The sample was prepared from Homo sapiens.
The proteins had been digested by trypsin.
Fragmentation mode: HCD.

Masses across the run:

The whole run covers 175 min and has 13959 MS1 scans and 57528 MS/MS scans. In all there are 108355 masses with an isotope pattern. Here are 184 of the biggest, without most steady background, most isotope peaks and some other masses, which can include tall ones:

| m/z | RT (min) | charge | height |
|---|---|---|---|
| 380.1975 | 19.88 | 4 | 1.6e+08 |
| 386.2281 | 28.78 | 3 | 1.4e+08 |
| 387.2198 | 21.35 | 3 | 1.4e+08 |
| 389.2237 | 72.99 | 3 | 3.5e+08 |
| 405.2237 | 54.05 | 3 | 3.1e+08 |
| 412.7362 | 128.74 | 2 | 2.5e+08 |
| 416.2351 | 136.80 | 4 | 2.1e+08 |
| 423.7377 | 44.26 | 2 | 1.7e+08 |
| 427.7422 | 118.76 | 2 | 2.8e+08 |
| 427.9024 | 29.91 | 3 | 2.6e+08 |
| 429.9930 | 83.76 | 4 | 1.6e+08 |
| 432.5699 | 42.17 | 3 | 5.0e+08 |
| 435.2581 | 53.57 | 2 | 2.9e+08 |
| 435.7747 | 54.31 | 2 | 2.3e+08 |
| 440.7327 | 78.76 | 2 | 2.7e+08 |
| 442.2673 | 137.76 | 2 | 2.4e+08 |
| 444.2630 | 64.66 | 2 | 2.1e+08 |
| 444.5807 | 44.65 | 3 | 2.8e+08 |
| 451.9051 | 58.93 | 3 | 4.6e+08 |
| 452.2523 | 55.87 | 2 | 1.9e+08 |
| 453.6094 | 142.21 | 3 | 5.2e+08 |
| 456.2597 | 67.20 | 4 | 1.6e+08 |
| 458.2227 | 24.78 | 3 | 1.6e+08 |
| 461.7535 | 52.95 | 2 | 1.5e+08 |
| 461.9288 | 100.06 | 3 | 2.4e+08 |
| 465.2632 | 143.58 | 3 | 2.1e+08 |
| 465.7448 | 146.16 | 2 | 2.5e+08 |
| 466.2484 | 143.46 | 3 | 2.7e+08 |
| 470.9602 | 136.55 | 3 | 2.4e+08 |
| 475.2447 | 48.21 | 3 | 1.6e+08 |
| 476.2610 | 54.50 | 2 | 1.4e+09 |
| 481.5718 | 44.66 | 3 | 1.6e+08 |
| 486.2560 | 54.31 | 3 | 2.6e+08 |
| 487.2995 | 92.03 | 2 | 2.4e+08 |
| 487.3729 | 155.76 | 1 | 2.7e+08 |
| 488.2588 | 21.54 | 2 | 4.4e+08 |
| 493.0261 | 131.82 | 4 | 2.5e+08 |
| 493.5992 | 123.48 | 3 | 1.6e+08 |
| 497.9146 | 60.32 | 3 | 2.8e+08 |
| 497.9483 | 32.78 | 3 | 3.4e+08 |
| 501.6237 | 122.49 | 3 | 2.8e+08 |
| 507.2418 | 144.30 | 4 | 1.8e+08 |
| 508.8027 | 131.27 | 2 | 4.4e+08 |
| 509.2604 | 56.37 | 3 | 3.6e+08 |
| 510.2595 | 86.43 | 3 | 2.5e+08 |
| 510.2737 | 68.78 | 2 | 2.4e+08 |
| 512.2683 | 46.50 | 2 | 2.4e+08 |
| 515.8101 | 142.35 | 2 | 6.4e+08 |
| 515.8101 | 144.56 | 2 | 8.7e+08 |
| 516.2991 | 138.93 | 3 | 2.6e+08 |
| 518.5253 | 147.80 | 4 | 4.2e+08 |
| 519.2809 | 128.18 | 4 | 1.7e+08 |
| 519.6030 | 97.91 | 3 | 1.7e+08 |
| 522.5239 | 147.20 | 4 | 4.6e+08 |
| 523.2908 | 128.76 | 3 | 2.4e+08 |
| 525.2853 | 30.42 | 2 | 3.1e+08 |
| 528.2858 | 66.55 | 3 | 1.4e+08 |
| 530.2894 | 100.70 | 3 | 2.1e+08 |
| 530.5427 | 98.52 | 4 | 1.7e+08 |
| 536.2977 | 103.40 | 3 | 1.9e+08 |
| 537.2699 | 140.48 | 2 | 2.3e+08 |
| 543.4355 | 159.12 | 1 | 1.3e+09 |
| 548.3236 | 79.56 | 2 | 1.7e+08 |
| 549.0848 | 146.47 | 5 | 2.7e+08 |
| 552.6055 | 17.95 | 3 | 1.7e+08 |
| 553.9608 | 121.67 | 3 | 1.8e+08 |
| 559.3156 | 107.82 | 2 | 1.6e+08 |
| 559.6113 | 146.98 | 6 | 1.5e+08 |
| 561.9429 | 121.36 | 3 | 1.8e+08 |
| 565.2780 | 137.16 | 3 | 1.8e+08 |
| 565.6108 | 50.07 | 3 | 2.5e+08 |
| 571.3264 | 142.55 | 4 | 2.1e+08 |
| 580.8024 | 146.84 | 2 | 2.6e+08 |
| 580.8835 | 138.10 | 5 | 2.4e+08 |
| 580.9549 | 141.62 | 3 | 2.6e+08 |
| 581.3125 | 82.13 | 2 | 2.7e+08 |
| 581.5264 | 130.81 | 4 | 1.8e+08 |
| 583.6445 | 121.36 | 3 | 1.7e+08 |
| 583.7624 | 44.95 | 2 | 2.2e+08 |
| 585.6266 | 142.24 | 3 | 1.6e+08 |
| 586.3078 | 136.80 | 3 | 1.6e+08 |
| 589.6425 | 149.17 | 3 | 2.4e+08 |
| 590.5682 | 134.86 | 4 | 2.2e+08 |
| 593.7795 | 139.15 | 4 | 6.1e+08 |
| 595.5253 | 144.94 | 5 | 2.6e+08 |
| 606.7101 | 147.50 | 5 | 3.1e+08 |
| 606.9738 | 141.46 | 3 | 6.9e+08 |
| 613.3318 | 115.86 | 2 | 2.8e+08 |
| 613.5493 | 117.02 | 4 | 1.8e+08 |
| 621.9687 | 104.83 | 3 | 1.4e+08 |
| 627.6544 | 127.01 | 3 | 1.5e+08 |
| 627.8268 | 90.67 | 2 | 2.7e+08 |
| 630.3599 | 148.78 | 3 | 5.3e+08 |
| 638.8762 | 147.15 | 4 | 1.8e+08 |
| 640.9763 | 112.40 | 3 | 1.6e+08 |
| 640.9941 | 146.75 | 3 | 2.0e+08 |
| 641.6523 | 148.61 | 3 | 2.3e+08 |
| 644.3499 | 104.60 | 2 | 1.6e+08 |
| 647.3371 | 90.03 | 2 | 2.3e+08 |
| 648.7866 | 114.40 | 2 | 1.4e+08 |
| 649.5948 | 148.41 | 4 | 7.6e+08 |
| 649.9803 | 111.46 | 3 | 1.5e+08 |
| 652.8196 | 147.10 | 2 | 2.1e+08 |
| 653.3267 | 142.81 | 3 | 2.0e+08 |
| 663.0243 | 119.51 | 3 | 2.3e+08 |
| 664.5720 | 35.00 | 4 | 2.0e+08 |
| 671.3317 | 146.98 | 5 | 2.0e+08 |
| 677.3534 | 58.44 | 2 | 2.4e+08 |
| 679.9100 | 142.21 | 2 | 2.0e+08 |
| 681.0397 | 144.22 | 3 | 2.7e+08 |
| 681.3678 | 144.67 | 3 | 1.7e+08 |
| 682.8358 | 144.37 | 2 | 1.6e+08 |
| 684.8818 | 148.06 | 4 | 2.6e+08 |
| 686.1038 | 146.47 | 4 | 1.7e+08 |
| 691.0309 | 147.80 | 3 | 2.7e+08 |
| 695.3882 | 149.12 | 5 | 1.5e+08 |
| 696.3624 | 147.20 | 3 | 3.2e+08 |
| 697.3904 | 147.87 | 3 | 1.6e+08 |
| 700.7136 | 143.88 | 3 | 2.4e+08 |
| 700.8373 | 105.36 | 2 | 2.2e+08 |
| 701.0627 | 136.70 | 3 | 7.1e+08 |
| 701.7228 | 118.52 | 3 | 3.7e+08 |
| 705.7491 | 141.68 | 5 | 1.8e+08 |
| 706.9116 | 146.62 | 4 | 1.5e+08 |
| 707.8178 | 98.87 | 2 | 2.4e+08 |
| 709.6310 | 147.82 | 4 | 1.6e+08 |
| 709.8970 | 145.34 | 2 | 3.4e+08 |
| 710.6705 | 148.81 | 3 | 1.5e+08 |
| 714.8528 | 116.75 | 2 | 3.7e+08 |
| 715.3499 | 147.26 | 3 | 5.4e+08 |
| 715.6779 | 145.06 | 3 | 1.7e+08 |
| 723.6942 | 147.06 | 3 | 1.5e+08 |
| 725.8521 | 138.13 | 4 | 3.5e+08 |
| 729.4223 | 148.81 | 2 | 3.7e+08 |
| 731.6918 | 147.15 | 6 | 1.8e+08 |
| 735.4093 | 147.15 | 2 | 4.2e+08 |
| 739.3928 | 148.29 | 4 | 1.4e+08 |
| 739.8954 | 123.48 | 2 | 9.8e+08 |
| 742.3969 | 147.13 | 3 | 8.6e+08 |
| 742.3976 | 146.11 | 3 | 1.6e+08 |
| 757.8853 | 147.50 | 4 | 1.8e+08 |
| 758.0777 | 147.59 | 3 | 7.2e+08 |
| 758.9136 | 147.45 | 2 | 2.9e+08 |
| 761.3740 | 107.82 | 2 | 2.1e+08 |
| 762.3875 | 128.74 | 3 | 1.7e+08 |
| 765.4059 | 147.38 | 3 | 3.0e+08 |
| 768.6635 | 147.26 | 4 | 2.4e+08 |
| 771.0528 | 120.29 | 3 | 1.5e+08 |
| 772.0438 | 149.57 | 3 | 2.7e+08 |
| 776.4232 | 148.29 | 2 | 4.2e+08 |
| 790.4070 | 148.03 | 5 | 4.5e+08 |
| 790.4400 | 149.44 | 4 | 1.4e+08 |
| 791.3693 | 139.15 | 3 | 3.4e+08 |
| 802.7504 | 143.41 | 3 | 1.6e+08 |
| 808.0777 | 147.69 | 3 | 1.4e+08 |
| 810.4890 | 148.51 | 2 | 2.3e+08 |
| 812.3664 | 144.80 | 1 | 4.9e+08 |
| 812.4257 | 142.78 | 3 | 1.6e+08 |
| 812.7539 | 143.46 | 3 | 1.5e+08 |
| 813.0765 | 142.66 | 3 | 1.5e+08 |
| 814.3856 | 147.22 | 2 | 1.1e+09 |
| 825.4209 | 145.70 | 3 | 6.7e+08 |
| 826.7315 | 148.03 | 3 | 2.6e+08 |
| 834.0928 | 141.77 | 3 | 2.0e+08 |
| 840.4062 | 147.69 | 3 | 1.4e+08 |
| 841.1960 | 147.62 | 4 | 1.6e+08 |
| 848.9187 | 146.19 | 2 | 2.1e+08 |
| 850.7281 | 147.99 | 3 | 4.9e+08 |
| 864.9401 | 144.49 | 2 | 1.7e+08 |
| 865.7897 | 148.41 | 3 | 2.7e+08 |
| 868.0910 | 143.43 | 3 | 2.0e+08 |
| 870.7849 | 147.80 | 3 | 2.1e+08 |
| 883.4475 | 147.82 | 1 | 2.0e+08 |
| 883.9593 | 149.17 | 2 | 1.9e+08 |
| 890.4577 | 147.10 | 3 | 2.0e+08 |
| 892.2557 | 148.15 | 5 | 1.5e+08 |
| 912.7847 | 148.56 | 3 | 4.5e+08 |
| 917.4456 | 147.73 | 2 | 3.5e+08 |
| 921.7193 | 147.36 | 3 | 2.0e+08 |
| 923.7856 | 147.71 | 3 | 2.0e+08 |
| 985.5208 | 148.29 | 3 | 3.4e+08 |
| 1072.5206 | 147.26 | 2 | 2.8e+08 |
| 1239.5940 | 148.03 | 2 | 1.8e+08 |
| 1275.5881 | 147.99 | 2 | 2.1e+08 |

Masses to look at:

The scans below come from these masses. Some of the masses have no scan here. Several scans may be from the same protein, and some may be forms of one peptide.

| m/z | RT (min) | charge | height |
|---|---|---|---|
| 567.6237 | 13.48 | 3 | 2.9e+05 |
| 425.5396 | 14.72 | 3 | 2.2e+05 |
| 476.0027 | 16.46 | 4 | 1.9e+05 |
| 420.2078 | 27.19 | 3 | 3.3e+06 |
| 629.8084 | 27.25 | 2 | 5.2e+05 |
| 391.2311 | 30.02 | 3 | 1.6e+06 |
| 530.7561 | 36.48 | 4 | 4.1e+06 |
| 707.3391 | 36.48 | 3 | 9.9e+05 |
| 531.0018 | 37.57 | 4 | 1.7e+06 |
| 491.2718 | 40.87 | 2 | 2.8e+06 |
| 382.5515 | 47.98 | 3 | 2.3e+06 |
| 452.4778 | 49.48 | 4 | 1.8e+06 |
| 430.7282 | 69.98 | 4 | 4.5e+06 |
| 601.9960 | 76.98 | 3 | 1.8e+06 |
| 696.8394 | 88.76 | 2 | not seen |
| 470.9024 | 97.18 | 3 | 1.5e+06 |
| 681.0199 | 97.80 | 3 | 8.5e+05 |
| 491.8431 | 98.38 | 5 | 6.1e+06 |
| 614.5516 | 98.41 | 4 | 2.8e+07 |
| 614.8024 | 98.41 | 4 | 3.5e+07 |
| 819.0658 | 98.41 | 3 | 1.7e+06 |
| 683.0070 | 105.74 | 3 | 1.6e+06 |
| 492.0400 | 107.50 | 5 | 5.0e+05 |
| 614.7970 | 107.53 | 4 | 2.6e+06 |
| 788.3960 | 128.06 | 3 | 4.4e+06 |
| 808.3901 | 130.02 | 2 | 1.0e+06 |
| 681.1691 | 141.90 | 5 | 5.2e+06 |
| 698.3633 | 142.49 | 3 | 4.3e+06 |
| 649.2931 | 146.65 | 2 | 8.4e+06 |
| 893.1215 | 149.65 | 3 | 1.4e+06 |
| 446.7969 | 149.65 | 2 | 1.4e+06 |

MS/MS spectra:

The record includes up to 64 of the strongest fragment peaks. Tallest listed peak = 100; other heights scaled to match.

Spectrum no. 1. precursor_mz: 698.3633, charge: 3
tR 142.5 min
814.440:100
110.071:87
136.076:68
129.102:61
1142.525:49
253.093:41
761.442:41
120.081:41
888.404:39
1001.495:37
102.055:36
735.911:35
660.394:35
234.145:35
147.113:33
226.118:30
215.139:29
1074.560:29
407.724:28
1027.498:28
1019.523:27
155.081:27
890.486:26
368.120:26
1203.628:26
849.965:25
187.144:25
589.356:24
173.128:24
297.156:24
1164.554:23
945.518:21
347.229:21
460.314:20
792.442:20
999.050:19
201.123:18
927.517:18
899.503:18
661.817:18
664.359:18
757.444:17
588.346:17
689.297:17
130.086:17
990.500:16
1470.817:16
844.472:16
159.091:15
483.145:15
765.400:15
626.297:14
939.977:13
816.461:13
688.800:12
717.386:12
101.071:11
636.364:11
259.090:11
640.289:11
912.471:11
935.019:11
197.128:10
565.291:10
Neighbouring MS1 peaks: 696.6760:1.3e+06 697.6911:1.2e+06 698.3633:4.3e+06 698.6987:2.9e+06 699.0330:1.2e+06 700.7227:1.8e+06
Peptide candidates:
* ITLRLC(+57.02)STEEETAELLSK [99%]
Source protein: Inositol polyphosphate 1-phosphatase (INPP1, P49441)
Peak labels: immonium E at 102.055, y1-H2O at 129.102, y1-NH3 at 130.086, y1 at 147.113, a2 at 187.144, b2-H2O at 197.128, b2 at 215.139, y2 at 234.145, y3 at 347.229, y4 at 460.314, y5 at 589.356, y6 at 660.394, b6 at 757.444, y7 at 761.442, b7 at 844.472, y8 at 890.486, y16^2 at 939.977, b8 at 945.518, y17^2 at 990.500, y9 at 1019.523, b9 at 1074.560

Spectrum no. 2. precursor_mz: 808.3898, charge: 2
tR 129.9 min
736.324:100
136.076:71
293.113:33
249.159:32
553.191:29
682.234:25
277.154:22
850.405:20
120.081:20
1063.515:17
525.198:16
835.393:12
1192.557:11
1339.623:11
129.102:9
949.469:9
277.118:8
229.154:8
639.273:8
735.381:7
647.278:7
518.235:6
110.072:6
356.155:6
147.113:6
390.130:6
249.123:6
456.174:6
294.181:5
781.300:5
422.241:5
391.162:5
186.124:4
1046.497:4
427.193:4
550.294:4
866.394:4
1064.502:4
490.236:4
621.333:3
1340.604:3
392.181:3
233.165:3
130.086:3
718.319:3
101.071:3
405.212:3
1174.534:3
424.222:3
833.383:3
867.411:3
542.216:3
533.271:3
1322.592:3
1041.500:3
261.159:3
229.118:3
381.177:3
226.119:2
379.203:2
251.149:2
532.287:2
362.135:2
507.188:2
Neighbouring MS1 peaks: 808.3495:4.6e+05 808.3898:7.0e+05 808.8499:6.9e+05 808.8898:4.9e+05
Peptide candidates:
* YLFENVDNAQQFK [99%]
Source protein: Heme oxygenase 2 (HMOX2, P30519)
Peak labels: immonium Q at 101.071, immonium F at 120.081, y1-H2O at 129.102, y1-NH3 at 130.086, immonium Y at 136.076, y1 at 147.113, LF-CO internal at 233.165, FE-CO internal at 249.123, a2 at 249.159, LF internal at 261.159, FE internal at 277.118, b2 at 277.154, y2 at 294.181, FEN internal at 391.162, y3-NH3 at 405.212, y3 at 422.241, b3 at 424.222, y4-H2O at 532.287, y4-NH3 at 533.271, y4 at 550.294, y5 at 621.333, y6 at 735.381, y7-NH3 at 833.383, y7 at 850.405, y8 at 949.469, y9-NH3 at 1046.497, y9 at 1063.515, y10 at 1192.557, b11 at 1322.592, y11 at 1339.623

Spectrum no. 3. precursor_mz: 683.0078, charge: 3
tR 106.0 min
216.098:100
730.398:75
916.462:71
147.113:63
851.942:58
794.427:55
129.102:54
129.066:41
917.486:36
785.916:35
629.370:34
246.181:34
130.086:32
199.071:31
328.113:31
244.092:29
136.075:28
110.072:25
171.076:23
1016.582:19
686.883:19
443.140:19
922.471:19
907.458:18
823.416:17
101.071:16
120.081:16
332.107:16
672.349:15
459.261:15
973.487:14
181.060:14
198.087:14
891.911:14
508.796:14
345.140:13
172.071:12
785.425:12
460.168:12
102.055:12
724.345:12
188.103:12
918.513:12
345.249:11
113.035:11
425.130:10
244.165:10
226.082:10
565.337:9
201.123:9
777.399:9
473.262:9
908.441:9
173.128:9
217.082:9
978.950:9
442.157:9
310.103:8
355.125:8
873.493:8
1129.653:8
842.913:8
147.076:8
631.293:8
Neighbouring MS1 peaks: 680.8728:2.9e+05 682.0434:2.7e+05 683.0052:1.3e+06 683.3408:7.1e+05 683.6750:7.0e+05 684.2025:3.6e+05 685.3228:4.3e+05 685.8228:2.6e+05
Peptide candidates:
* TNEDQSDQLVWRTEVVK [99%]
Source protein: Copine-6 (CPNE6, O95741)
Peak labels: immonium Q at 101.071, immonium E at 102.055, y1-H2O at 129.102, y1-NH3 at 130.086, y1 at 147.113, y3^2 at 173.128, a2 at 188.103, b2-H2O at 198.087, b2-NH3 at 199.071, b2 at 216.098, NE-H2O internal at 226.082, NE internal at 244.092, y2 at 246.181, b3-NH3 at 328.113, b3 at 345.140, y3 at 345.249, b4-H2O at 442.157, b4-NH3 at 443.140, y7^2 at 459.261, b4 at 460.168, y8^2 at 508.796, y9^2 at 565.337, y10^2 at 629.370, y11^2 at 686.883, y12^2 at 730.398, y13-H2O^2 at 785.425, y13-NH3^2 at 785.916, y13^2 at 794.427, y14^2 at 851.942, y15-H2O^2 at 907.458, y15^2 at 916.462, y16^2 at 973.487, y8 at 1016.582

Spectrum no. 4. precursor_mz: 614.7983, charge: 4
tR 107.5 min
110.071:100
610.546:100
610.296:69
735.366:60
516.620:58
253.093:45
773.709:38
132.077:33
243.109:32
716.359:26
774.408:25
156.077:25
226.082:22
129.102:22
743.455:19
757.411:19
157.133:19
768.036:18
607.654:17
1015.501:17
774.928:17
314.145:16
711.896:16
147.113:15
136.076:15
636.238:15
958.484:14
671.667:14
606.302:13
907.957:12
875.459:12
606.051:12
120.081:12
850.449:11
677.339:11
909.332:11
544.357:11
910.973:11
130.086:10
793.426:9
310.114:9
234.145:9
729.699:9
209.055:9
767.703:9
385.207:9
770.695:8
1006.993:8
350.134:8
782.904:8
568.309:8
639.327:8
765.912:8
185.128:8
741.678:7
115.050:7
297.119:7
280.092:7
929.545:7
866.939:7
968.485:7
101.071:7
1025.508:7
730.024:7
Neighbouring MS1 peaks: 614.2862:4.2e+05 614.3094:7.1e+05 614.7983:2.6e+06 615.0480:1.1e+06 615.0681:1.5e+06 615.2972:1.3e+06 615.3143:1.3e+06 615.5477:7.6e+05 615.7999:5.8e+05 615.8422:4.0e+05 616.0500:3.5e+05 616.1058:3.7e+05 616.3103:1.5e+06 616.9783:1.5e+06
Peptide candidates:
* HN(+0.98)GPNDASDGTVRLRGLPFGC(+57.02)SK [85%]
Source protein: Heterogeneous nuclear ribonucleoprotein H3 (HNRNPH3, P31942)
Peak labels: immonium H at 110.071, immonium F at 120.081, y1-H2O at 129.102, y1-NH3 at 130.086, y1 at 147.113, y2 at 234.145, b2 at 253.093, b3 at 310.114, y14^3 at 516.620, y17^3 at 607.654, precursor-H2O^4 at 610.296, precursor-NH3^4 at 610.546, b6 at 636.238, y20^3 at 716.359, y21^3 at 735.366, b21^3 at 741.678, y14-NH3^2 at 765.912, b22^3 at 770.695, y22^3 at 773.709, y16-NH3^2 at 866.939, y16^2 at 875.459, b9 at 909.332, y17^2 at 910.973, y18^2 at 968.485, y19^2 at 1025.508

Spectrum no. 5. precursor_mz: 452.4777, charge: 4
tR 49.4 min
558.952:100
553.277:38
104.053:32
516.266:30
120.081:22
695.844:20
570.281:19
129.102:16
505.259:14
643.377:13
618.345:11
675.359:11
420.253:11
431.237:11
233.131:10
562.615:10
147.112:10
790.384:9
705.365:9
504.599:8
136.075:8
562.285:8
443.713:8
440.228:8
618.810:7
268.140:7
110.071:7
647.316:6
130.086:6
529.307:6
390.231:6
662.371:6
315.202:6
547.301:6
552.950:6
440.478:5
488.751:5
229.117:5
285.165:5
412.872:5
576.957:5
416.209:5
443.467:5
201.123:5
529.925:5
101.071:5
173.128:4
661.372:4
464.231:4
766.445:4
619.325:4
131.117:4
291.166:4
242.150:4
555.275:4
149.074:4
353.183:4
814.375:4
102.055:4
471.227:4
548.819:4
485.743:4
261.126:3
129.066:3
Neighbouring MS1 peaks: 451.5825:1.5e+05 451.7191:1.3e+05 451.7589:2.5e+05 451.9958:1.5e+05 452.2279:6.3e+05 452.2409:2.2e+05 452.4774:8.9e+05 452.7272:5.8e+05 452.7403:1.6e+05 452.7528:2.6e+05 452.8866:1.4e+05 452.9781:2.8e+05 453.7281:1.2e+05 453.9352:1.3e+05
Peptide candidates: no peptide assigned

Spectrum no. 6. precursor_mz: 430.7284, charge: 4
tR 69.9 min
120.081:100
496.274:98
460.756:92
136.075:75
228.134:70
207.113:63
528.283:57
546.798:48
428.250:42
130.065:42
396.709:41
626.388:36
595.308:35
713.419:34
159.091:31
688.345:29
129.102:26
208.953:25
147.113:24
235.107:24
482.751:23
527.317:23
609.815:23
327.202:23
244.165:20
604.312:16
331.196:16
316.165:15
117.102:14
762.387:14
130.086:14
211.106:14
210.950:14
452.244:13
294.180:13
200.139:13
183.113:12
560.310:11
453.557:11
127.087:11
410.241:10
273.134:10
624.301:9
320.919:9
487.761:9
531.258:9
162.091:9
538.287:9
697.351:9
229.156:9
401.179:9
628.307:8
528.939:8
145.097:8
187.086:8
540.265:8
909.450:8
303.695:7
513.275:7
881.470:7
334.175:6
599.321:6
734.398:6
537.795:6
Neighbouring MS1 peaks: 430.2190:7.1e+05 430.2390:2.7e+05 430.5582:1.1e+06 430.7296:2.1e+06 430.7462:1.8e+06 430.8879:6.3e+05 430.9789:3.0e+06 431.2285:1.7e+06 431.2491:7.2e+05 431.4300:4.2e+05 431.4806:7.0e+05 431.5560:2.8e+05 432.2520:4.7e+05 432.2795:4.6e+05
Peptide candidates:
* VQVWDTAGQERFRK [99%]
Source protein: Ras-related protein Rab-33A (RAB33A, Q14088)
Peak labels: immonium F at 120.081, y1-H2O at 129.102, y1-NH3 at 130.086, y1 at 147.113, immonium W at 159.091, a2 at 200.139, b2-NH3 at 211.106, b2 at 228.134, y4^2 at 303.695, b3 at 327.202, VWD internal at 401.179, y7-NH3^2 at 452.244, y7^2 at 460.756, y8-NH3^2 at 487.761, y8^2 at 496.274, y9-H2O^2 at 537.795, y9-NH3^2 at 538.287, y9^2 at 546.798, y10-H2O^2 at 595.308, y10^2 at 604.312, b5 at 628.307, y11-H2O^2 at 688.345, y11^2 at 697.351

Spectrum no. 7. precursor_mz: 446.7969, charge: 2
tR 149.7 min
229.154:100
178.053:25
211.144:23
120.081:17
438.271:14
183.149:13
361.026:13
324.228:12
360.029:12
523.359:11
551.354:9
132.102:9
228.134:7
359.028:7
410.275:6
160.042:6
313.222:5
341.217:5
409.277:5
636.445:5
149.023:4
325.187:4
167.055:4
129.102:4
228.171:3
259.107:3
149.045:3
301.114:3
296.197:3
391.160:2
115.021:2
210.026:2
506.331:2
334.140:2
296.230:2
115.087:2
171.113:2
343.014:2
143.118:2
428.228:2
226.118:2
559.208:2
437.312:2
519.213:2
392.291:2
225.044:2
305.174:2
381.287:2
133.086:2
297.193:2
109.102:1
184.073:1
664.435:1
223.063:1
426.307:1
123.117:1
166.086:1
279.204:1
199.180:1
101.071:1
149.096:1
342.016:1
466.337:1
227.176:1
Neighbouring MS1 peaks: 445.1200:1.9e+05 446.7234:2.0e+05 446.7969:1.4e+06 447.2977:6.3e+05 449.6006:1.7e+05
Peptide candidates:
* IGGLPLIPI [99%]
Source protein: Arf-GAP with Rho-GAP domain, ANK repeat and PH domain-containing protein 2 (ARAP2, Q8WZ64)
Peak labels: y1 at 132.102, a2 at 143.118, b2 at 171.113, y2-H2O at 211.144, b3 at 228.134, y2 at 229.154, a4 at 313.222, y3-H2O at 324.228, GGLP internal at 325.187, b4 at 341.217, a5 at 410.275, y4-H2O at 437.312, b5 at 438.271, a6 at 523.359, b6 at 551.354, a7 at 636.445, b7 at 664.435

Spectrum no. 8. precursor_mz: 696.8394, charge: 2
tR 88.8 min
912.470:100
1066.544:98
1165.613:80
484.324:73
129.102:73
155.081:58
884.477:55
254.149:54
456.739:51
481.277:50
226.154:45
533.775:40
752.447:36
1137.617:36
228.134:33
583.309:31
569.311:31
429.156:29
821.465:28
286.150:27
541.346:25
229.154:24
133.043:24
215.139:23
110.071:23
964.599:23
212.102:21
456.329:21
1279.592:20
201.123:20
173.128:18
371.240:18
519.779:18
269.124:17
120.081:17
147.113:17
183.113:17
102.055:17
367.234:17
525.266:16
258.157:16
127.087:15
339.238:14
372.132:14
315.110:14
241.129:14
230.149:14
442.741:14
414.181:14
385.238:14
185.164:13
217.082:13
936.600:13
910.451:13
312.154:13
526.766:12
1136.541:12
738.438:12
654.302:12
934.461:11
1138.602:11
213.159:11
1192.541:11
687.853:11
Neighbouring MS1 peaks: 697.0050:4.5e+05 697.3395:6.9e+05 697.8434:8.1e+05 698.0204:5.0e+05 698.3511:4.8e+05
Peptide candidates:
* ISEEDELDTKLT [70%]
Source protein: Astrocytic phosphoprotein PEA-15 (PEA15, Q15121), if the peptide is right
Peak labels: y1-H2O at 102.055, a2 at 173.128, b2-H2O at 183.113, b2 at 201.123, y2-H2O at 215.139, b3-H2O at 312.154, y8 at 934.461, y10 at 1192.541, y11 at 1279.592

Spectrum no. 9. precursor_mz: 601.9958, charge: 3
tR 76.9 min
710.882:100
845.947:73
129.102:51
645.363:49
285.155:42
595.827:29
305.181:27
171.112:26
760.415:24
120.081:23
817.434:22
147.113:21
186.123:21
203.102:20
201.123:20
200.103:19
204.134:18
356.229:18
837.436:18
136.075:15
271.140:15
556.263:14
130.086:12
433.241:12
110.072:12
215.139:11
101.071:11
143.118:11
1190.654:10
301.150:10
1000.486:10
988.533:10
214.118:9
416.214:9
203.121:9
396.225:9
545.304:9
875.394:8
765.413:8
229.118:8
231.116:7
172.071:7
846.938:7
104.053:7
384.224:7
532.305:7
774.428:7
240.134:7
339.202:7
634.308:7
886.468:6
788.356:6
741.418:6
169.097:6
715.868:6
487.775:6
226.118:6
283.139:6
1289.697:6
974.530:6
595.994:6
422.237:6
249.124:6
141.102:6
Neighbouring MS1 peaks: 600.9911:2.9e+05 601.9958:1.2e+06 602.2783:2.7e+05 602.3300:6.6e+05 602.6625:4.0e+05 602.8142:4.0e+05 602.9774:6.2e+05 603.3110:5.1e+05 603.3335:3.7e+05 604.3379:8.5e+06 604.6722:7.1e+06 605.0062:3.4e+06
Peptide candidates:
* IGNVMVTTSRNVVQTGK [99%]
Source protein: Late secretory pathway protein AVL9 homolog (AVL9, Q8NBF6)
Peak labels: immonium Q at 101.071, immonium M at 104.053, y1-H2O at 129.102, y1-NH3 at 130.086, a2 at 143.118, y1 at 147.113, b2 at 171.112, GN internal at 172.071, y2-H2O at 186.123, VT internal at 201.123, TT internal at 203.102, VM-CO internal at 203.121, y2 at 204.134, NV internal at 214.118, VM internal at 231.116, GNV internal at 271.140, b3 at 285.155, y3 at 305.181, a4 at 356.229, b4 at 384.224, y4-NH3 at 416.214, y4 at 433.241, y5 at 532.305, y10^2 at 545.304, y11^2 at 595.827, precursor-H2O^3 at 595.994, y12^2 at 645.363, y13^2 at 710.882, y14^2 at 760.415, y15^2 at 817.434, y16-NH3^2 at 837.436, y16^2 at 845.947, y11 at 1190.654

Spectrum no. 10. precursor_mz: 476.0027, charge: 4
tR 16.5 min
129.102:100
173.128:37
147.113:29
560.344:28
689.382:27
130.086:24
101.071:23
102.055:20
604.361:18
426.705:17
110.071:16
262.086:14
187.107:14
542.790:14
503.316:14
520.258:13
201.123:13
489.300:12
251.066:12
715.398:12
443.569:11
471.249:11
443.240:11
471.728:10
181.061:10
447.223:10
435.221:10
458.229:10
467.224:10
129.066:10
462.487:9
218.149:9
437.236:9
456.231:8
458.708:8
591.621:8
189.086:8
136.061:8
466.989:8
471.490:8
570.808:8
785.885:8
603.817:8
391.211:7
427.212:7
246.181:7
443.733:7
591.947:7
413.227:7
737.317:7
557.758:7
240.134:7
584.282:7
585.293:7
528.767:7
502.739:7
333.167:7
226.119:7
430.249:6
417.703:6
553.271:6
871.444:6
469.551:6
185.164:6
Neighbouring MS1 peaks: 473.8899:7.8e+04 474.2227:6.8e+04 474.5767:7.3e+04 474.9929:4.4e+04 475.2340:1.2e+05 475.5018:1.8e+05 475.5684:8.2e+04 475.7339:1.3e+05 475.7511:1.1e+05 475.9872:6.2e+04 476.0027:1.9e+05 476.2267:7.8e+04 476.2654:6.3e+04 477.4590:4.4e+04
Peptide candidates:
* KTVDHTVEEQQTEKVK with an M+2 precursor [99%]
Source protein: Arf-GAP with Rho-GAP domain, ANK repeat and PH domain-containing protein 2 (ARAP2, Q8WZ64)
Peak labels: immonium Q at 101.071, immonium E at 102.055, immonium H at 110.071, y1-H2O at 129.102, y1-NH3 at 130.086, y1 at 147.113, y2 at 246.181, b6-NH3^2 at 333.167, b7^2 at 391.211, b4-NH3 at 427.212, b8-NH3^2 at 447.223, HTVE internal at 467.224, precursor-NH3^4 at 471.249, y4 at 503.316, b9^2 at 520.258, b10^2 at 584.282, y5 at 604.361, y6-NH3 at 715.398, y13^2 at 785.885

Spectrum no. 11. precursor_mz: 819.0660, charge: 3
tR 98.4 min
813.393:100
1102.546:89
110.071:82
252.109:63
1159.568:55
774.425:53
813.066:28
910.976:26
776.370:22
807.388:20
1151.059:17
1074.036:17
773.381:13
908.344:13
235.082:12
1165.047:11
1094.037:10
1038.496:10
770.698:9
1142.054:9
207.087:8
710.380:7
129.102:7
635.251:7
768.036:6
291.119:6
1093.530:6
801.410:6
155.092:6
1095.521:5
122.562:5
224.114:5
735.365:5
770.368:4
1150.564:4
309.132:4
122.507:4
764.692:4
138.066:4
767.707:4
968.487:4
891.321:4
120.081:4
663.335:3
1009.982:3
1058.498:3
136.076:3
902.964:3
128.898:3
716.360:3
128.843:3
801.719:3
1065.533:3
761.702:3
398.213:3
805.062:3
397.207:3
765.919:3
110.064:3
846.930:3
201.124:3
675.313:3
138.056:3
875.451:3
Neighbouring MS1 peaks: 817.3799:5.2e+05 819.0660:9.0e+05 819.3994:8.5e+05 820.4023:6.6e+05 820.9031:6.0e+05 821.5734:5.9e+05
Against scan 4, the neutral mass is about 0.99 Da lighter. The peaks in common include scan 4's y16^2, y17^2, y18^2, y20^3 and y21^3. Moved by the same mass, divided by the ion's charge: that scan's b2 to 252.109, b3 to 309.132, b6 to 635.251, b9 to 908.344, y22^3 to 773.381.
Peptide candidates:
* HNGPNDASDGTVRLRGLPFGC(+57.02)SK [90%]
Source protein: Heterogeneous nuclear ribonucleoprotein H3 (HNRNPH3, P31942)
Peak labels: immonium H at 110.071, immonium F at 120.081, y1-H2O at 129.102, TV internal at 201.124, a2 at 224.114, b2-NH3 at 235.082, b2 at 252.109, b3-H2O at 291.119, b3 at 309.132, b6 at 635.251, y20^3 at 716.360, y21^3 at 735.365, y14-NH3^2 at 765.919, y22^3 at 773.381, y14^2 at 774.425, precursor-H2O^3 at 813.066, precursor-NH3^3 at 813.393, y16^2 at 875.451, b9-NH3 at 891.321, b9 at 908.344, y17^2 at 910.976, y18^2 at 968.487, y20^2 at 1074.036, y21-H2O^2 at 1093.530, y21-NH3^2 at 1094.037, y21^2 at 1102.546, y22-H2O^2 at 1150.564, y22-NH3^2 at 1151.059, y22^2 at 1159.568

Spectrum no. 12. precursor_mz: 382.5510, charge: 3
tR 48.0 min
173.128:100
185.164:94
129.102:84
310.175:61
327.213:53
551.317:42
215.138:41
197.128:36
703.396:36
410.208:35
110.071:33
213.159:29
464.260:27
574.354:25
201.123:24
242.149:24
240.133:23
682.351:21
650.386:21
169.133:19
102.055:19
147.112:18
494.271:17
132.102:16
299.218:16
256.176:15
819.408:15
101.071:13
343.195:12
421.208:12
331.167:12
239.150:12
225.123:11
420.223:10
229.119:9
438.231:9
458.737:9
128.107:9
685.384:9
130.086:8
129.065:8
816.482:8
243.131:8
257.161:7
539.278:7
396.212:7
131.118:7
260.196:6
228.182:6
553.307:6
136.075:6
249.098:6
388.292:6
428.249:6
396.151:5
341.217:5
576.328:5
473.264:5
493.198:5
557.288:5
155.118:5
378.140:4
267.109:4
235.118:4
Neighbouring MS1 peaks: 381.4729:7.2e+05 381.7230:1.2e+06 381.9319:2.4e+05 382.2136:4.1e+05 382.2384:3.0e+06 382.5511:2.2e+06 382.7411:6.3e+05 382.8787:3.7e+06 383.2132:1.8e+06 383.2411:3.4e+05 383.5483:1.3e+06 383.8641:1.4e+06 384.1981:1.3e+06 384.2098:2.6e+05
Peptide candidates:
* TVEIEGEKIK [99%]
Source protein: Ras-related protein Rab-33A (RAB33A, Q14088)
Peak labels: immonium E at 102.055, y1-H2O at 129.102, y1-NH3 at 130.086, y1 at 147.112, a2 at 173.128, b2 at 201.123, y2 at 260.196, y6-H2O^2 at 343.195, y3 at 388.292, GEKI internal at 428.249, y8-H2O^2 at 464.260, y8^2 at 473.264, y5 at 574.354, y6-H2O at 685.384, y6 at 703.396, y7 at 816.482

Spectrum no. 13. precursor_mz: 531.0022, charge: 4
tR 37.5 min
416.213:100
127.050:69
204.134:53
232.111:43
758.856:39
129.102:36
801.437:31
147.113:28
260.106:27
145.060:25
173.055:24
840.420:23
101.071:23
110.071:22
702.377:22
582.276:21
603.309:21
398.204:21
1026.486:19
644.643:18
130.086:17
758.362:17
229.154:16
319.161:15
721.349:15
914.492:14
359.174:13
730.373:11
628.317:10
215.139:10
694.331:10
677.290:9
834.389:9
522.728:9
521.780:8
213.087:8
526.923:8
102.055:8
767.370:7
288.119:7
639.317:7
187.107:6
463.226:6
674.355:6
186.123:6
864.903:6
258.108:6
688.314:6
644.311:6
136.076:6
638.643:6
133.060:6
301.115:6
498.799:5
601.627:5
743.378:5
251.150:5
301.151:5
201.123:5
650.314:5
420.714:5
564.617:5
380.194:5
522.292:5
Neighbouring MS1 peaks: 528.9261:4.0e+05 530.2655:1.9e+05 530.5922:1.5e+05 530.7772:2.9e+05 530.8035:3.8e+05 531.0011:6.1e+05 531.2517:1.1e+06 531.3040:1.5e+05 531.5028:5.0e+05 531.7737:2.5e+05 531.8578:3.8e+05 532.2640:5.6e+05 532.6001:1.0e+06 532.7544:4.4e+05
Peptide candidates:
* GDQELHGEPTRIQEDPN(+0.98)GK [99%]
Source protein: Cell adhesion molecule 3 (CADM3, Q8N126)
Peak labels: immonium Q at 101.071, immonium E at 102.055, immonium H at 110.071, y1-H2O at 129.102, y1-NH3 at 130.086, a2 at 145.060, y1 at 147.113, b2 at 173.055, y2-H2O at 186.123, y2-NH3 at 187.107, y2 at 204.134, b3 at 301.115, y3-H2O at 301.151, y3 at 319.161, ELH internal at 380.194, y4-H2O at 398.204, y4 at 416.213, y14^3 at 526.923, y15^3 at 564.617, y11^2 at 628.317, y17^3 at 650.314, y13^2 at 721.349

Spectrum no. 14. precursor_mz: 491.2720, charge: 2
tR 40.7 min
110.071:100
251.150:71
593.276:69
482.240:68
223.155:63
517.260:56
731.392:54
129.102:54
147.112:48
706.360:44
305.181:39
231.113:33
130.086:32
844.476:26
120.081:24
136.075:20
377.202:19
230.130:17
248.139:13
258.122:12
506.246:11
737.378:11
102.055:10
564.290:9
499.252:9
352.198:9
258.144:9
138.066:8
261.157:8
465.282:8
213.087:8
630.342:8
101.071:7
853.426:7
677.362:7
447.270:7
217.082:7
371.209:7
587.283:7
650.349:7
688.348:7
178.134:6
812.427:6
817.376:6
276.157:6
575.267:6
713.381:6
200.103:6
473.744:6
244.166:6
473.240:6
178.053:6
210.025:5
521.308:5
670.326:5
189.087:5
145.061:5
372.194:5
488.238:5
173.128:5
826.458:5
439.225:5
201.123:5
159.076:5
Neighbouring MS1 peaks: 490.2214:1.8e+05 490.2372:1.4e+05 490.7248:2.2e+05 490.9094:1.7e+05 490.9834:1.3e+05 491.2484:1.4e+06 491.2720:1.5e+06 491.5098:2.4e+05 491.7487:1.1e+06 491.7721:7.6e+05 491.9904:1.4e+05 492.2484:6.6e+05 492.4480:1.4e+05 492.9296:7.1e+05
Peptide candidates:
* HLTLPDASK [45%]
* HLTLDPASK [30%]
Peak labels (top candidate): immonium H at 110.071, y1-H2O at 129.102, y1-NH3 at 130.086, y1 at 147.112, AS internal at 159.076, PD internal at 213.087, a2 at 223.155, b2 at 251.150, y3 at 305.181, b3 at 352.198, b4-H2O at 447.270, b4 at 465.282, y5-H2O at 499.252, y5 at 517.260, y6 at 630.342, b6 at 677.362, y7-H2O at 713.381, y7 at 731.392, y8-H2O at 826.458, y8 at 844.476
Probably mixed in: QFLSETEK, 2+, precursor 491.25. Ions: y2 at 276.157, y3 at 377.202, y4 at 506.246, y5 at 593.276, y6 at 706.360, y7 at 853.426

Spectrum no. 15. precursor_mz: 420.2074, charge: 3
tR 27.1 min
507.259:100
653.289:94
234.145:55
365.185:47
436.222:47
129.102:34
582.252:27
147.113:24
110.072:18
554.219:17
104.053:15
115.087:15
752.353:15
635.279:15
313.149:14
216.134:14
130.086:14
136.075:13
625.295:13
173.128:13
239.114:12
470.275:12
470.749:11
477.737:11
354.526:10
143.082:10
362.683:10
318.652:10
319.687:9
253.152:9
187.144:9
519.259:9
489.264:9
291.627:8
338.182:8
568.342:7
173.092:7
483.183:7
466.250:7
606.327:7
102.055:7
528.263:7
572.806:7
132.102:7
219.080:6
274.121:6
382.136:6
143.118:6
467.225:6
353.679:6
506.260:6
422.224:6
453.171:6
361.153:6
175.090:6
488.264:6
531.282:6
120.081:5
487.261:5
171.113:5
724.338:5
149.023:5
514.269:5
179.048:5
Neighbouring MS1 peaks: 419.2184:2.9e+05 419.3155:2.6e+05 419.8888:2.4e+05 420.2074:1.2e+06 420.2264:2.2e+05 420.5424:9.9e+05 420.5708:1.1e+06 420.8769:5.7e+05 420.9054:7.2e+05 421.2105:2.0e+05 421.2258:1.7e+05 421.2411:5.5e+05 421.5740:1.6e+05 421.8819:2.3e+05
Peptide candidates:
* VTHEDAVAAMSK [99%]
Source protein: Heterogeneous nuclear ribonucleoprotein H3 (HNRNPH3, P31942)
Peak labels: immonium E at 102.055, immonium M at 104.053, immonium H at 110.072, AA-CO internal at 115.087, y1-H2O at 129.102, y1-NH3 at 130.086, AA internal at 143.082, AV-CO internal at 143.118, y1 at 147.113, AV internal at 171.113, a2 at 173.128, y2-H2O at 216.134, MS internal at 219.080, y2 at 234.145, TH internal at 239.114, AAM internal at 274.121, b5^2 at 291.627, b3 at 338.182, AAMS internal at 361.153, y3 at 365.185, HED internal at 382.136, y4 at 436.222, HEDA internal at 453.171, b4 at 467.225, THED internal at 483.183, y5 at 507.259, b5 at 582.252, y6 at 606.327, a6 at 625.295, b6-H2O at 635.279, b6 at 653.289, b7 at 752.353

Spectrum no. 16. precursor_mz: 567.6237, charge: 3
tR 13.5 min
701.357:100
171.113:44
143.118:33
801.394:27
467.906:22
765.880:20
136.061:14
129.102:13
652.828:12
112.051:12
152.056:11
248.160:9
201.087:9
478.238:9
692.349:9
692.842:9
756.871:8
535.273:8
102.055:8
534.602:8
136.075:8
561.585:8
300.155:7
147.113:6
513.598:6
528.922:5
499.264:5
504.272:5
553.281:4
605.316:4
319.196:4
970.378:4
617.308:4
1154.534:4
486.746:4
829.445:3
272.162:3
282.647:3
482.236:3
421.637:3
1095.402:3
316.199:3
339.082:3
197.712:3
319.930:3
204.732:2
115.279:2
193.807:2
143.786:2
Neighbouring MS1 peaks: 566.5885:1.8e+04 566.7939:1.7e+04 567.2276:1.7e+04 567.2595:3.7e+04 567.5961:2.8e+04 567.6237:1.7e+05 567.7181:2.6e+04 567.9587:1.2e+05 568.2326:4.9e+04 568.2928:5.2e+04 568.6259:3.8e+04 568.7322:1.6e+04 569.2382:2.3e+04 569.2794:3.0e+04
Peptide candidates:
* VAEPAQREQSTGQATK [99%]
Source protein: Copine-6 (CPNE6, O95741)
Peak labels: immonium E at 102.055, y1-H2O at 129.102, a2 at 143.118, y1 at 147.113, b2 at 171.113, AE internal at 201.087, y2 at 248.160, a3 at 272.162, b3 at 300.155, y3 at 319.196, y13^3 at 467.906, y5 at 504.272, y15^3 at 534.602, y10^2 at 553.281, y6 at 605.316, y11^2 at 617.308, y12^2 at 652.828, y7 at 692.349, y13-NH3^2 at 692.842, y13^2 at 701.357, y14-H2O^2 at 756.871, y14^2 at 765.880, y15^2 at 801.394

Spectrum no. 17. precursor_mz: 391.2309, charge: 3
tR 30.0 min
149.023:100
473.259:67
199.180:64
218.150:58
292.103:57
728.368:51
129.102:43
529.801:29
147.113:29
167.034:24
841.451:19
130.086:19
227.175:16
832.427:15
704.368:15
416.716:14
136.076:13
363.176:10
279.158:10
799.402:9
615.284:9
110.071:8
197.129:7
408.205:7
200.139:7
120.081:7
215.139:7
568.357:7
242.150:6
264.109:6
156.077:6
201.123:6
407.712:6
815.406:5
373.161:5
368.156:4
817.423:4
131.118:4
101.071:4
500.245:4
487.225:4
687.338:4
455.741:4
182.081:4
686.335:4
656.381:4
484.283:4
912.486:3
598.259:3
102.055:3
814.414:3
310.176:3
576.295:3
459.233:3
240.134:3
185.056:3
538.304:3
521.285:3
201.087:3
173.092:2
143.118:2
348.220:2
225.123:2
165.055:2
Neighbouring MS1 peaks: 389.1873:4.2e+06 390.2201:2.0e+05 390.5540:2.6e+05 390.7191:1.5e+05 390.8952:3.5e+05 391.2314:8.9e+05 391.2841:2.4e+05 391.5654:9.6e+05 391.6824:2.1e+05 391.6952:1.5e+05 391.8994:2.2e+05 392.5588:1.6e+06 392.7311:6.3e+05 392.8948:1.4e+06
Peptide candidates:
* LLLQQRSDAK [99%]
Source protein: Isopentenyl-diphosphate Delta-isomerase 1 (IDI1, Q13907)
Peak labels: immonium Q at 101.071, y1-H2O at 129.102, y1-NH3 at 130.086, y1 at 147.113, a2 at 199.180, y2-H2O at 200.139, y2-NH3 at 201.123, y2 at 218.150, b2 at 227.175, LQ internal at 242.150, y7-H2O^2 at 407.712, y7-NH3^2 at 408.205, y7^2 at 416.716, y8^2 at 473.259, QRSD internal at 487.225, y9-NH3^2 at 521.285, y9^2 at 529.801, y6-NH3 at 687.338, y6 at 704.368, y7-H2O at 814.414, y7-NH3 at 815.406, y7 at 832.427

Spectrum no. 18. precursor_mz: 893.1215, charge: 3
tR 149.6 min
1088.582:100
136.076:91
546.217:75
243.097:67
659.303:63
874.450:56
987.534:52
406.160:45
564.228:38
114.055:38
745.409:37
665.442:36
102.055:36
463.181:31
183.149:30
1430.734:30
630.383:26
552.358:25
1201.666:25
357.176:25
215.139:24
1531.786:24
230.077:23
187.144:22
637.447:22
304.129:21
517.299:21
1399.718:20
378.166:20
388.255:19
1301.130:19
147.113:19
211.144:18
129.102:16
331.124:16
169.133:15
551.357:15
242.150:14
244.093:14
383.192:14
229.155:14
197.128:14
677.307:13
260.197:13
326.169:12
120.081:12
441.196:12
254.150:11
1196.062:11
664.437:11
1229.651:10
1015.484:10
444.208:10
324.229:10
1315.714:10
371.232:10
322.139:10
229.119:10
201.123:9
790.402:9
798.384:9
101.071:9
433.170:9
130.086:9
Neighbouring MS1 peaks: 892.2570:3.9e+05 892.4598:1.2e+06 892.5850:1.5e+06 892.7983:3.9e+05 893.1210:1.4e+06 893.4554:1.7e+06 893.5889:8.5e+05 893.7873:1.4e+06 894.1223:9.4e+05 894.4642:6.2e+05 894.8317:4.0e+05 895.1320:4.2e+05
Peptide candidates:
* (+43.01)-AEYGTLLQDLTNNITLEDLEQLK [65%]
Source protein: Astrocytic phosphoprotein PEA-15 (PEA15, Q15121), if the peptide is right
Peak labels: immonium Q at 101.071, immonium E at 102.055, y1-H2O at 129.102, y1-NH3 at 130.086, immonium Y at 136.076, y1 at 147.113, b2 at 244.093, y2 at 260.197, YGT-H2O internal at 304.129, YGT internal at 322.139, LQD internal at 357.176, y3-NH3 at 371.232, y3 at 388.255, DLTN internal at 444.208, y4 at 517.299, y5 at 630.383, y6 at 745.409, y7 at 874.450, y8 at 987.534, y9 at 1088.582, y10 at 1201.666, y11 at 1315.714

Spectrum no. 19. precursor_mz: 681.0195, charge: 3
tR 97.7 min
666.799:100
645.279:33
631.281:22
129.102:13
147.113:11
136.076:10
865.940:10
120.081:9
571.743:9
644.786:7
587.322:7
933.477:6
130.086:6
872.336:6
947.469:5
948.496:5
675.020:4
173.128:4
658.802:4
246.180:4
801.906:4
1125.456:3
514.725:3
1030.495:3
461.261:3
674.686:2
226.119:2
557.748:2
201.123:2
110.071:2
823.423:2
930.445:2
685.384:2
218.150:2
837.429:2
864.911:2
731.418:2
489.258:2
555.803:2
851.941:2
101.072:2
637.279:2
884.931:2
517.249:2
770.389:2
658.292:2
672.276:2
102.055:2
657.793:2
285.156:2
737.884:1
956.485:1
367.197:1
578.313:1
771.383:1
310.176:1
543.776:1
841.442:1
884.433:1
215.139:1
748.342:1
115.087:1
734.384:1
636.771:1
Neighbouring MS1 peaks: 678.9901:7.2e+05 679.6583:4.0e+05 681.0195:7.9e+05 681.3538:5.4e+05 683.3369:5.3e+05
Peptide candidates:
* AALSRVC(+57.02)GDRIFGAAGAGYK with an M+1 precursor [90%]
Source protein: Inositol polyphosphate 1-phosphatase (INPP1, P49441)
Peak labels: a2 at 115.087, immonium F at 120.081, y1-H2O at 129.102, y1-NH3 at 130.086, immonium Y at 136.076, y1 at 147.113, y2 at 310.176, y3 at 367.197, b10^2 at 543.776, y11^2 at 555.803, precursor-H2O^3 at 674.686, precursor-H2O^3+i at 675.020, b14^2 at 737.884, y15^2 at 771.383, b16^2 at 801.906, b17^2 at 837.429, b18^2 at 865.940, y17-NH3^2 at 884.433, y17-NH3^2+i at 884.931, b9 at 930.445, b19^2 at 947.469

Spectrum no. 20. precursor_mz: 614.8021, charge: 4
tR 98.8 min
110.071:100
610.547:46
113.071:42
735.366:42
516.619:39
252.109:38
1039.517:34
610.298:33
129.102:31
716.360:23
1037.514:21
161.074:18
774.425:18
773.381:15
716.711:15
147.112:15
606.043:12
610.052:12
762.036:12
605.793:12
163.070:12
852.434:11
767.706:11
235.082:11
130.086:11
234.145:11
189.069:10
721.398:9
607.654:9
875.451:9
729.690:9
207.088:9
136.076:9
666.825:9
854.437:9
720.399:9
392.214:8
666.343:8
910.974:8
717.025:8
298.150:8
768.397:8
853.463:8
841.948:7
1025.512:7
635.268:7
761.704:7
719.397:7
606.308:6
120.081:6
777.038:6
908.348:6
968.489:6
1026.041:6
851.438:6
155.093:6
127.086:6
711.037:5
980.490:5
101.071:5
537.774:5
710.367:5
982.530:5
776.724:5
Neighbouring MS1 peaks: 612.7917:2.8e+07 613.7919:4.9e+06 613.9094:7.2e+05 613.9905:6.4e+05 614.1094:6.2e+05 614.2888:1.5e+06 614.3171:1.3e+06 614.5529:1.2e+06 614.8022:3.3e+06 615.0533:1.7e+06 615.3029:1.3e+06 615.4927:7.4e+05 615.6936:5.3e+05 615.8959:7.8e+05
Peptide candidates:
* HNGPNDASDGTVRLRGLPFGC(+57.02)SK with an M+1 precursor [90%]
Source protein: Heterogeneous nuclear ribonucleoprotein H3 (HNRNPH3, P31942)
Peak labels: immonium H at 110.071, immonium F at 120.081, y1-H2O at 129.102, y1-NH3 at 130.086, y1 at 147.112, y2 at 234.145, b2-NH3 at 235.082, b2 at 252.109, y14^3 at 516.619, y17^3 at 607.654, precursor-H2O^4 at 610.052, precursor-NH3^4 at 610.298, precursor-NH3^4+i at 610.547, y20^3 at 716.360, y21^3 at 735.366, y22^3 at 773.381, y14^2 at 774.425, y16^2 at 875.451, b9 at 908.348, y17^2 at 910.974, y18^2 at 968.489, y19^2 at 1025.512

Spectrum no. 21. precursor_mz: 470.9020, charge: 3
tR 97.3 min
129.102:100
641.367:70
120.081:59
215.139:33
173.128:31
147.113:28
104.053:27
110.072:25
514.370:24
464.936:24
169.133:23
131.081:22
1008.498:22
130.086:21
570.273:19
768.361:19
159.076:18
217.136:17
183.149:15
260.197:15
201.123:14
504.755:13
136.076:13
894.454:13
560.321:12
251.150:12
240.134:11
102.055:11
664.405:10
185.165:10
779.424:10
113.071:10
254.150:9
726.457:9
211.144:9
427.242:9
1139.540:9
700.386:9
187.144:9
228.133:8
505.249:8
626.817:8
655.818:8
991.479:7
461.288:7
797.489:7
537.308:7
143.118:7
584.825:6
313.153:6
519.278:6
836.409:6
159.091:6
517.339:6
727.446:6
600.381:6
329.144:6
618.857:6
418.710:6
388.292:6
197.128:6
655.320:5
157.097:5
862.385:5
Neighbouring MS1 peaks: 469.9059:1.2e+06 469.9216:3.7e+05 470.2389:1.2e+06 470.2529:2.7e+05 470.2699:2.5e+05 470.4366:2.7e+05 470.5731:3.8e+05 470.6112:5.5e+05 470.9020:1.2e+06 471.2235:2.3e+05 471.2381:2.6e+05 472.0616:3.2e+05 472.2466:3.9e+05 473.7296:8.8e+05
Peptide candidates:
* ASLMNDDFEKIK [99%]
Source protein: Protein kinase C and casein kinase substrate in neurons protein 2 (PACSIN2, Q9UNF0)
Peak labels: immonium E at 102.055, immonium M at 104.053, immonium F at 120.081, y1-H2O at 129.102, y1-NH3 at 130.086, a2 at 131.081, y1 at 147.113, b2 at 159.076, b3-H2O at 254.150, y2 at 260.197, y3 at 388.292, y8^2 at 504.755, y4 at 517.339, y9^2 at 570.273, y10^2 at 626.817, y5 at 664.405, y6 at 779.424, y7 at 894.454, y8-NH3 at 991.479, y8 at 1008.498, y9 at 1139.540

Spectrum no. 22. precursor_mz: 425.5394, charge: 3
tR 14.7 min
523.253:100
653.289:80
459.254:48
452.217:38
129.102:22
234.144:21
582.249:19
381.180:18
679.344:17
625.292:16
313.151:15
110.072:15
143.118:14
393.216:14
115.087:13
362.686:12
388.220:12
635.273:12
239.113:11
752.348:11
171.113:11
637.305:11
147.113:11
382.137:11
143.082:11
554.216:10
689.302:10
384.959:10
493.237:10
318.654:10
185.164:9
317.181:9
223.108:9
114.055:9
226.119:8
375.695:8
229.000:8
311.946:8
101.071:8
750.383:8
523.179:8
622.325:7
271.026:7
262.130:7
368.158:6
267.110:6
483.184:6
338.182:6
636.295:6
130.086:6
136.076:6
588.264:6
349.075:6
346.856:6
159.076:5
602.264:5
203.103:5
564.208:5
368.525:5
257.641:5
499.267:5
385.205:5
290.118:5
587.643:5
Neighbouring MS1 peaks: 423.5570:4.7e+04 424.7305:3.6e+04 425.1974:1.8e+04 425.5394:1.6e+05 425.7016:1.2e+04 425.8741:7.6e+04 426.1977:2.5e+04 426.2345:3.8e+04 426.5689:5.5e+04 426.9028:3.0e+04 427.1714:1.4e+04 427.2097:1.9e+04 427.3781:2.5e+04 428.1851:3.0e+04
Compared with scan 15, the neutral mass is about 16.00 Da heavier. Recurring here: scan 15's b3, b5, b6, y1 and y2. Moved by the same mass: scan 15's y3 to 381.180, y4 to 452.217, y5 to 523.253, y6 to 622.325.
Peptide candidates:
* VTHEDAVAAM(+15.99)SK [99%]
Source protein: Heterogeneous nuclear ribonucleoprotein H3 (HNRNPH3, P31942)
Peak labels: immonium H at 110.072, AA-CO internal at 115.087, y1-H2O at 129.102, y1-NH3 at 130.086, AA internal at 143.082, AV-CO internal at 143.118, y1 at 147.113, AV internal at 171.113, y2 at 234.144, TH internal at 239.113, y5^2 at 262.130, HE internal at 267.110, AAM(+15.99) internal at 290.118, y3-CH4SO at 317.181, b3 at 338.182, THE internal at 368.158, y3 at 381.180, HED internal at 382.137, y4-CH4SO at 388.220, y4 at 452.217, y5-CH4SO at 459.254, THED internal at 483.184, y5 at 523.253, b5 at 582.249, y6 at 622.325, a6 at 625.292, b6-H2O at 635.273, b6 at 653.289

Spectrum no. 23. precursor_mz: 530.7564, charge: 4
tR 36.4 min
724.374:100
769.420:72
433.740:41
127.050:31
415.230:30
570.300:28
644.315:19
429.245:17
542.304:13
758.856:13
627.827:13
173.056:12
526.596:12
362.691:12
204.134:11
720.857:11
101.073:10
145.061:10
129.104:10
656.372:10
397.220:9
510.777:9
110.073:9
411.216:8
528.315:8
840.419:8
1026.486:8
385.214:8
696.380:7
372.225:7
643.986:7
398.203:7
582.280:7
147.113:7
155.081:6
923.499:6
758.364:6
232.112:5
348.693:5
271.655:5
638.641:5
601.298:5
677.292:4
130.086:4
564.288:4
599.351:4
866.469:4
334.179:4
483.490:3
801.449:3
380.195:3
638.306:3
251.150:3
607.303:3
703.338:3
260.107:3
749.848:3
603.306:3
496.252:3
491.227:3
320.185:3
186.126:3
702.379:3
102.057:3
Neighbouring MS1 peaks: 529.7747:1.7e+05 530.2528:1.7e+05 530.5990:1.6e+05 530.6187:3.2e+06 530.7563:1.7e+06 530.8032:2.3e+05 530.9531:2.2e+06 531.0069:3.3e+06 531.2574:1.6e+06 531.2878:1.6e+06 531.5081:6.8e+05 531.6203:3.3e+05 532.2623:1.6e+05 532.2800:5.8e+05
Relative to scan 13, the neutral mass is about 0.98 Da lighter. The peaks in common include scan 13's b2, y1 and y2. Shifted by that mass, divided by the ion's charge: that scan's y4 to 415.230, y11^2 to 627.827, y13^2 to 720.857, y14^3 to 526.596, y15^3 to 564.288.
Peptide candidates:
* GDQELHGEPTRIQEDPNGK [99%]
Source protein: Cell adhesion molecule 3 (CADM3, Q8N126)
Peak labels: immonium H at 110.073, y1-H2O at 129.104, y1-NH3 at 130.086, a2 at 145.061, y1 at 147.113, b2 at 173.056, y2-H2O at 186.126, y2 at 204.134, ELH internal at 380.195, y4-H2O at 397.220, y4-NH3 at 398.203, y4 at 415.230, y14^3 at 526.596, y15^3 at 564.288, y10-H2O^2 at 570.300, y16^3 at 607.303, y11^2 at 627.827, y13^2 at 720.857

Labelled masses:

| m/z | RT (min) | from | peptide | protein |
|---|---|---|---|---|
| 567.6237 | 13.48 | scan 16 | VAEPAQREQSTGQATK | CPNE6 |
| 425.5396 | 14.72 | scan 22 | VTHEDAVAAM(+15.99)SK | HNRNPH3 |
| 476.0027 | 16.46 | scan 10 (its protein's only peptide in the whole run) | KTVDHTVEEQQTEKVK with an M+2 precursor | ARAP2 (rests on one peptide) |
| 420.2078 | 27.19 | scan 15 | VTHEDAVAAMSK | HNRNPH3 |
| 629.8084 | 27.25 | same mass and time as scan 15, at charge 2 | VTHEDAVAAMSK | HNRNPH3 |
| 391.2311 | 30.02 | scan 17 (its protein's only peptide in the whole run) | LLLQQRSDAK | IDI1 (rests on one peptide) |
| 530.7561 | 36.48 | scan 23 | GDQELHGEPTRIQEDPNGK | CADM3 |
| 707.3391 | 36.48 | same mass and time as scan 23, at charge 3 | GDQELHGEPTRIQEDPNGK | CADM3 |
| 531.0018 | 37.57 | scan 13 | GDQELHGEPTRIQEDPN(+0.98)GK | CADM3 |
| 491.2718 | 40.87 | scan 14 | HLTLPDASK (only a guess) | - |
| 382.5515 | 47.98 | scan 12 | TVEIEGEKIK | RAB33A |
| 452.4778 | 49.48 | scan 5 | no label | - |
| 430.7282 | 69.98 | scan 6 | VQVWDTAGQERFRK | RAB33A |
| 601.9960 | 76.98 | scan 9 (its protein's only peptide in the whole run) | IGNVMVTTSRNVVQTGK | AVL9 (rests on one peptide) |
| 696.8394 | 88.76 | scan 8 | ISEEDELDTKLT (uncertain) | PEA15, if the peptide is right |
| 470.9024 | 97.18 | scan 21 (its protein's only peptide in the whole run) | ASLMNDDFEKIK | PACSIN2 (rests on one peptide) |
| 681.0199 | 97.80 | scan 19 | AALSRVC(+57.02)GDRIFGAAGAGYK with an M+1 precursor | INPP1 |
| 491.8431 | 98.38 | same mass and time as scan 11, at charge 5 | HNGPNDASDGTVRLRGLPFGC(+57.02)SK | HNRNPH3 |
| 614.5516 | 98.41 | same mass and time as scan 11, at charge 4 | HNGPNDASDGTVRLRGLPFGC(+57.02)SK | HNRNPH3 |
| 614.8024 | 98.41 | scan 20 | HNGPNDASDGTVRLRGLPFGC(+57.02)SK with an M+1 precursor | HNRNPH3 |
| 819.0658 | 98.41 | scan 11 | HNGPNDASDGTVRLRGLPFGC(+57.02)SK | HNRNPH3 |
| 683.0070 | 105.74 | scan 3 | TNEDQSDQLVWRTEVVK | CPNE6 |
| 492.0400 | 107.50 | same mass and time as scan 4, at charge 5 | HN(+0.98)GPNDASDGTVRLRGLPFGC(+57.02)SK | HNRNPH3 |
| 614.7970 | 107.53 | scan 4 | HN(+0.98)GPNDASDGTVRLRGLPFGC(+57.02)SK | HNRNPH3 |
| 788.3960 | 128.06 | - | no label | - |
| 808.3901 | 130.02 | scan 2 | YLFENVDNAQQFK | HMOX2 |
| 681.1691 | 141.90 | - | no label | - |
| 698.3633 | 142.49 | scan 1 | ITLRLC(+57.02)STEEETAELLSK | INPP1 |
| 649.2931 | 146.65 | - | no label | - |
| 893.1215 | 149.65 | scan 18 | (+43.01)-AEYGTLLQDLTNNITLEDLEQLK (uncertain) | PEA15, if the peptide is right |
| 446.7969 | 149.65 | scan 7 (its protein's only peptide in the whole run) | IGGLPLIPI | ARAP2 (rests on one peptide) |

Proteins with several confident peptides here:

- Scans 1 and 19: 2 peptides of Inositol polyphosphate 1-phosphatase (INPP1, P49441). These scans cover residues 92-109 and 274-293 of its 399 residues.
- Scans 3 and 16: 2 peptides of Copine-6 (CPNE6, O95741). These scans cover residues 181-197 and 419-434 of its 557 residues.
- Scans 4, 11, 15, 20 and 22: 2 peptides of Heterogeneous nuclear ribonucleoprotein H3 (HNRNPH3, P31942). These scans cover residues 7-29 and 242-253 of its 346 residues.
- Scans 6 and 12: 2 peptides of Ras-related protein Rab-33A (RAB33A, Q14088). These scans cover residues 77-100 of its 237 residues.
- Scans 7 and 10: 2 peptides of Arf-GAP with Rho-GAP domain, ANK repeat and PH domain-containing protein 2 (ARAP2, Q8WZ64). These scans cover residues 185-200 and 1559-1567 of its 1704 residues.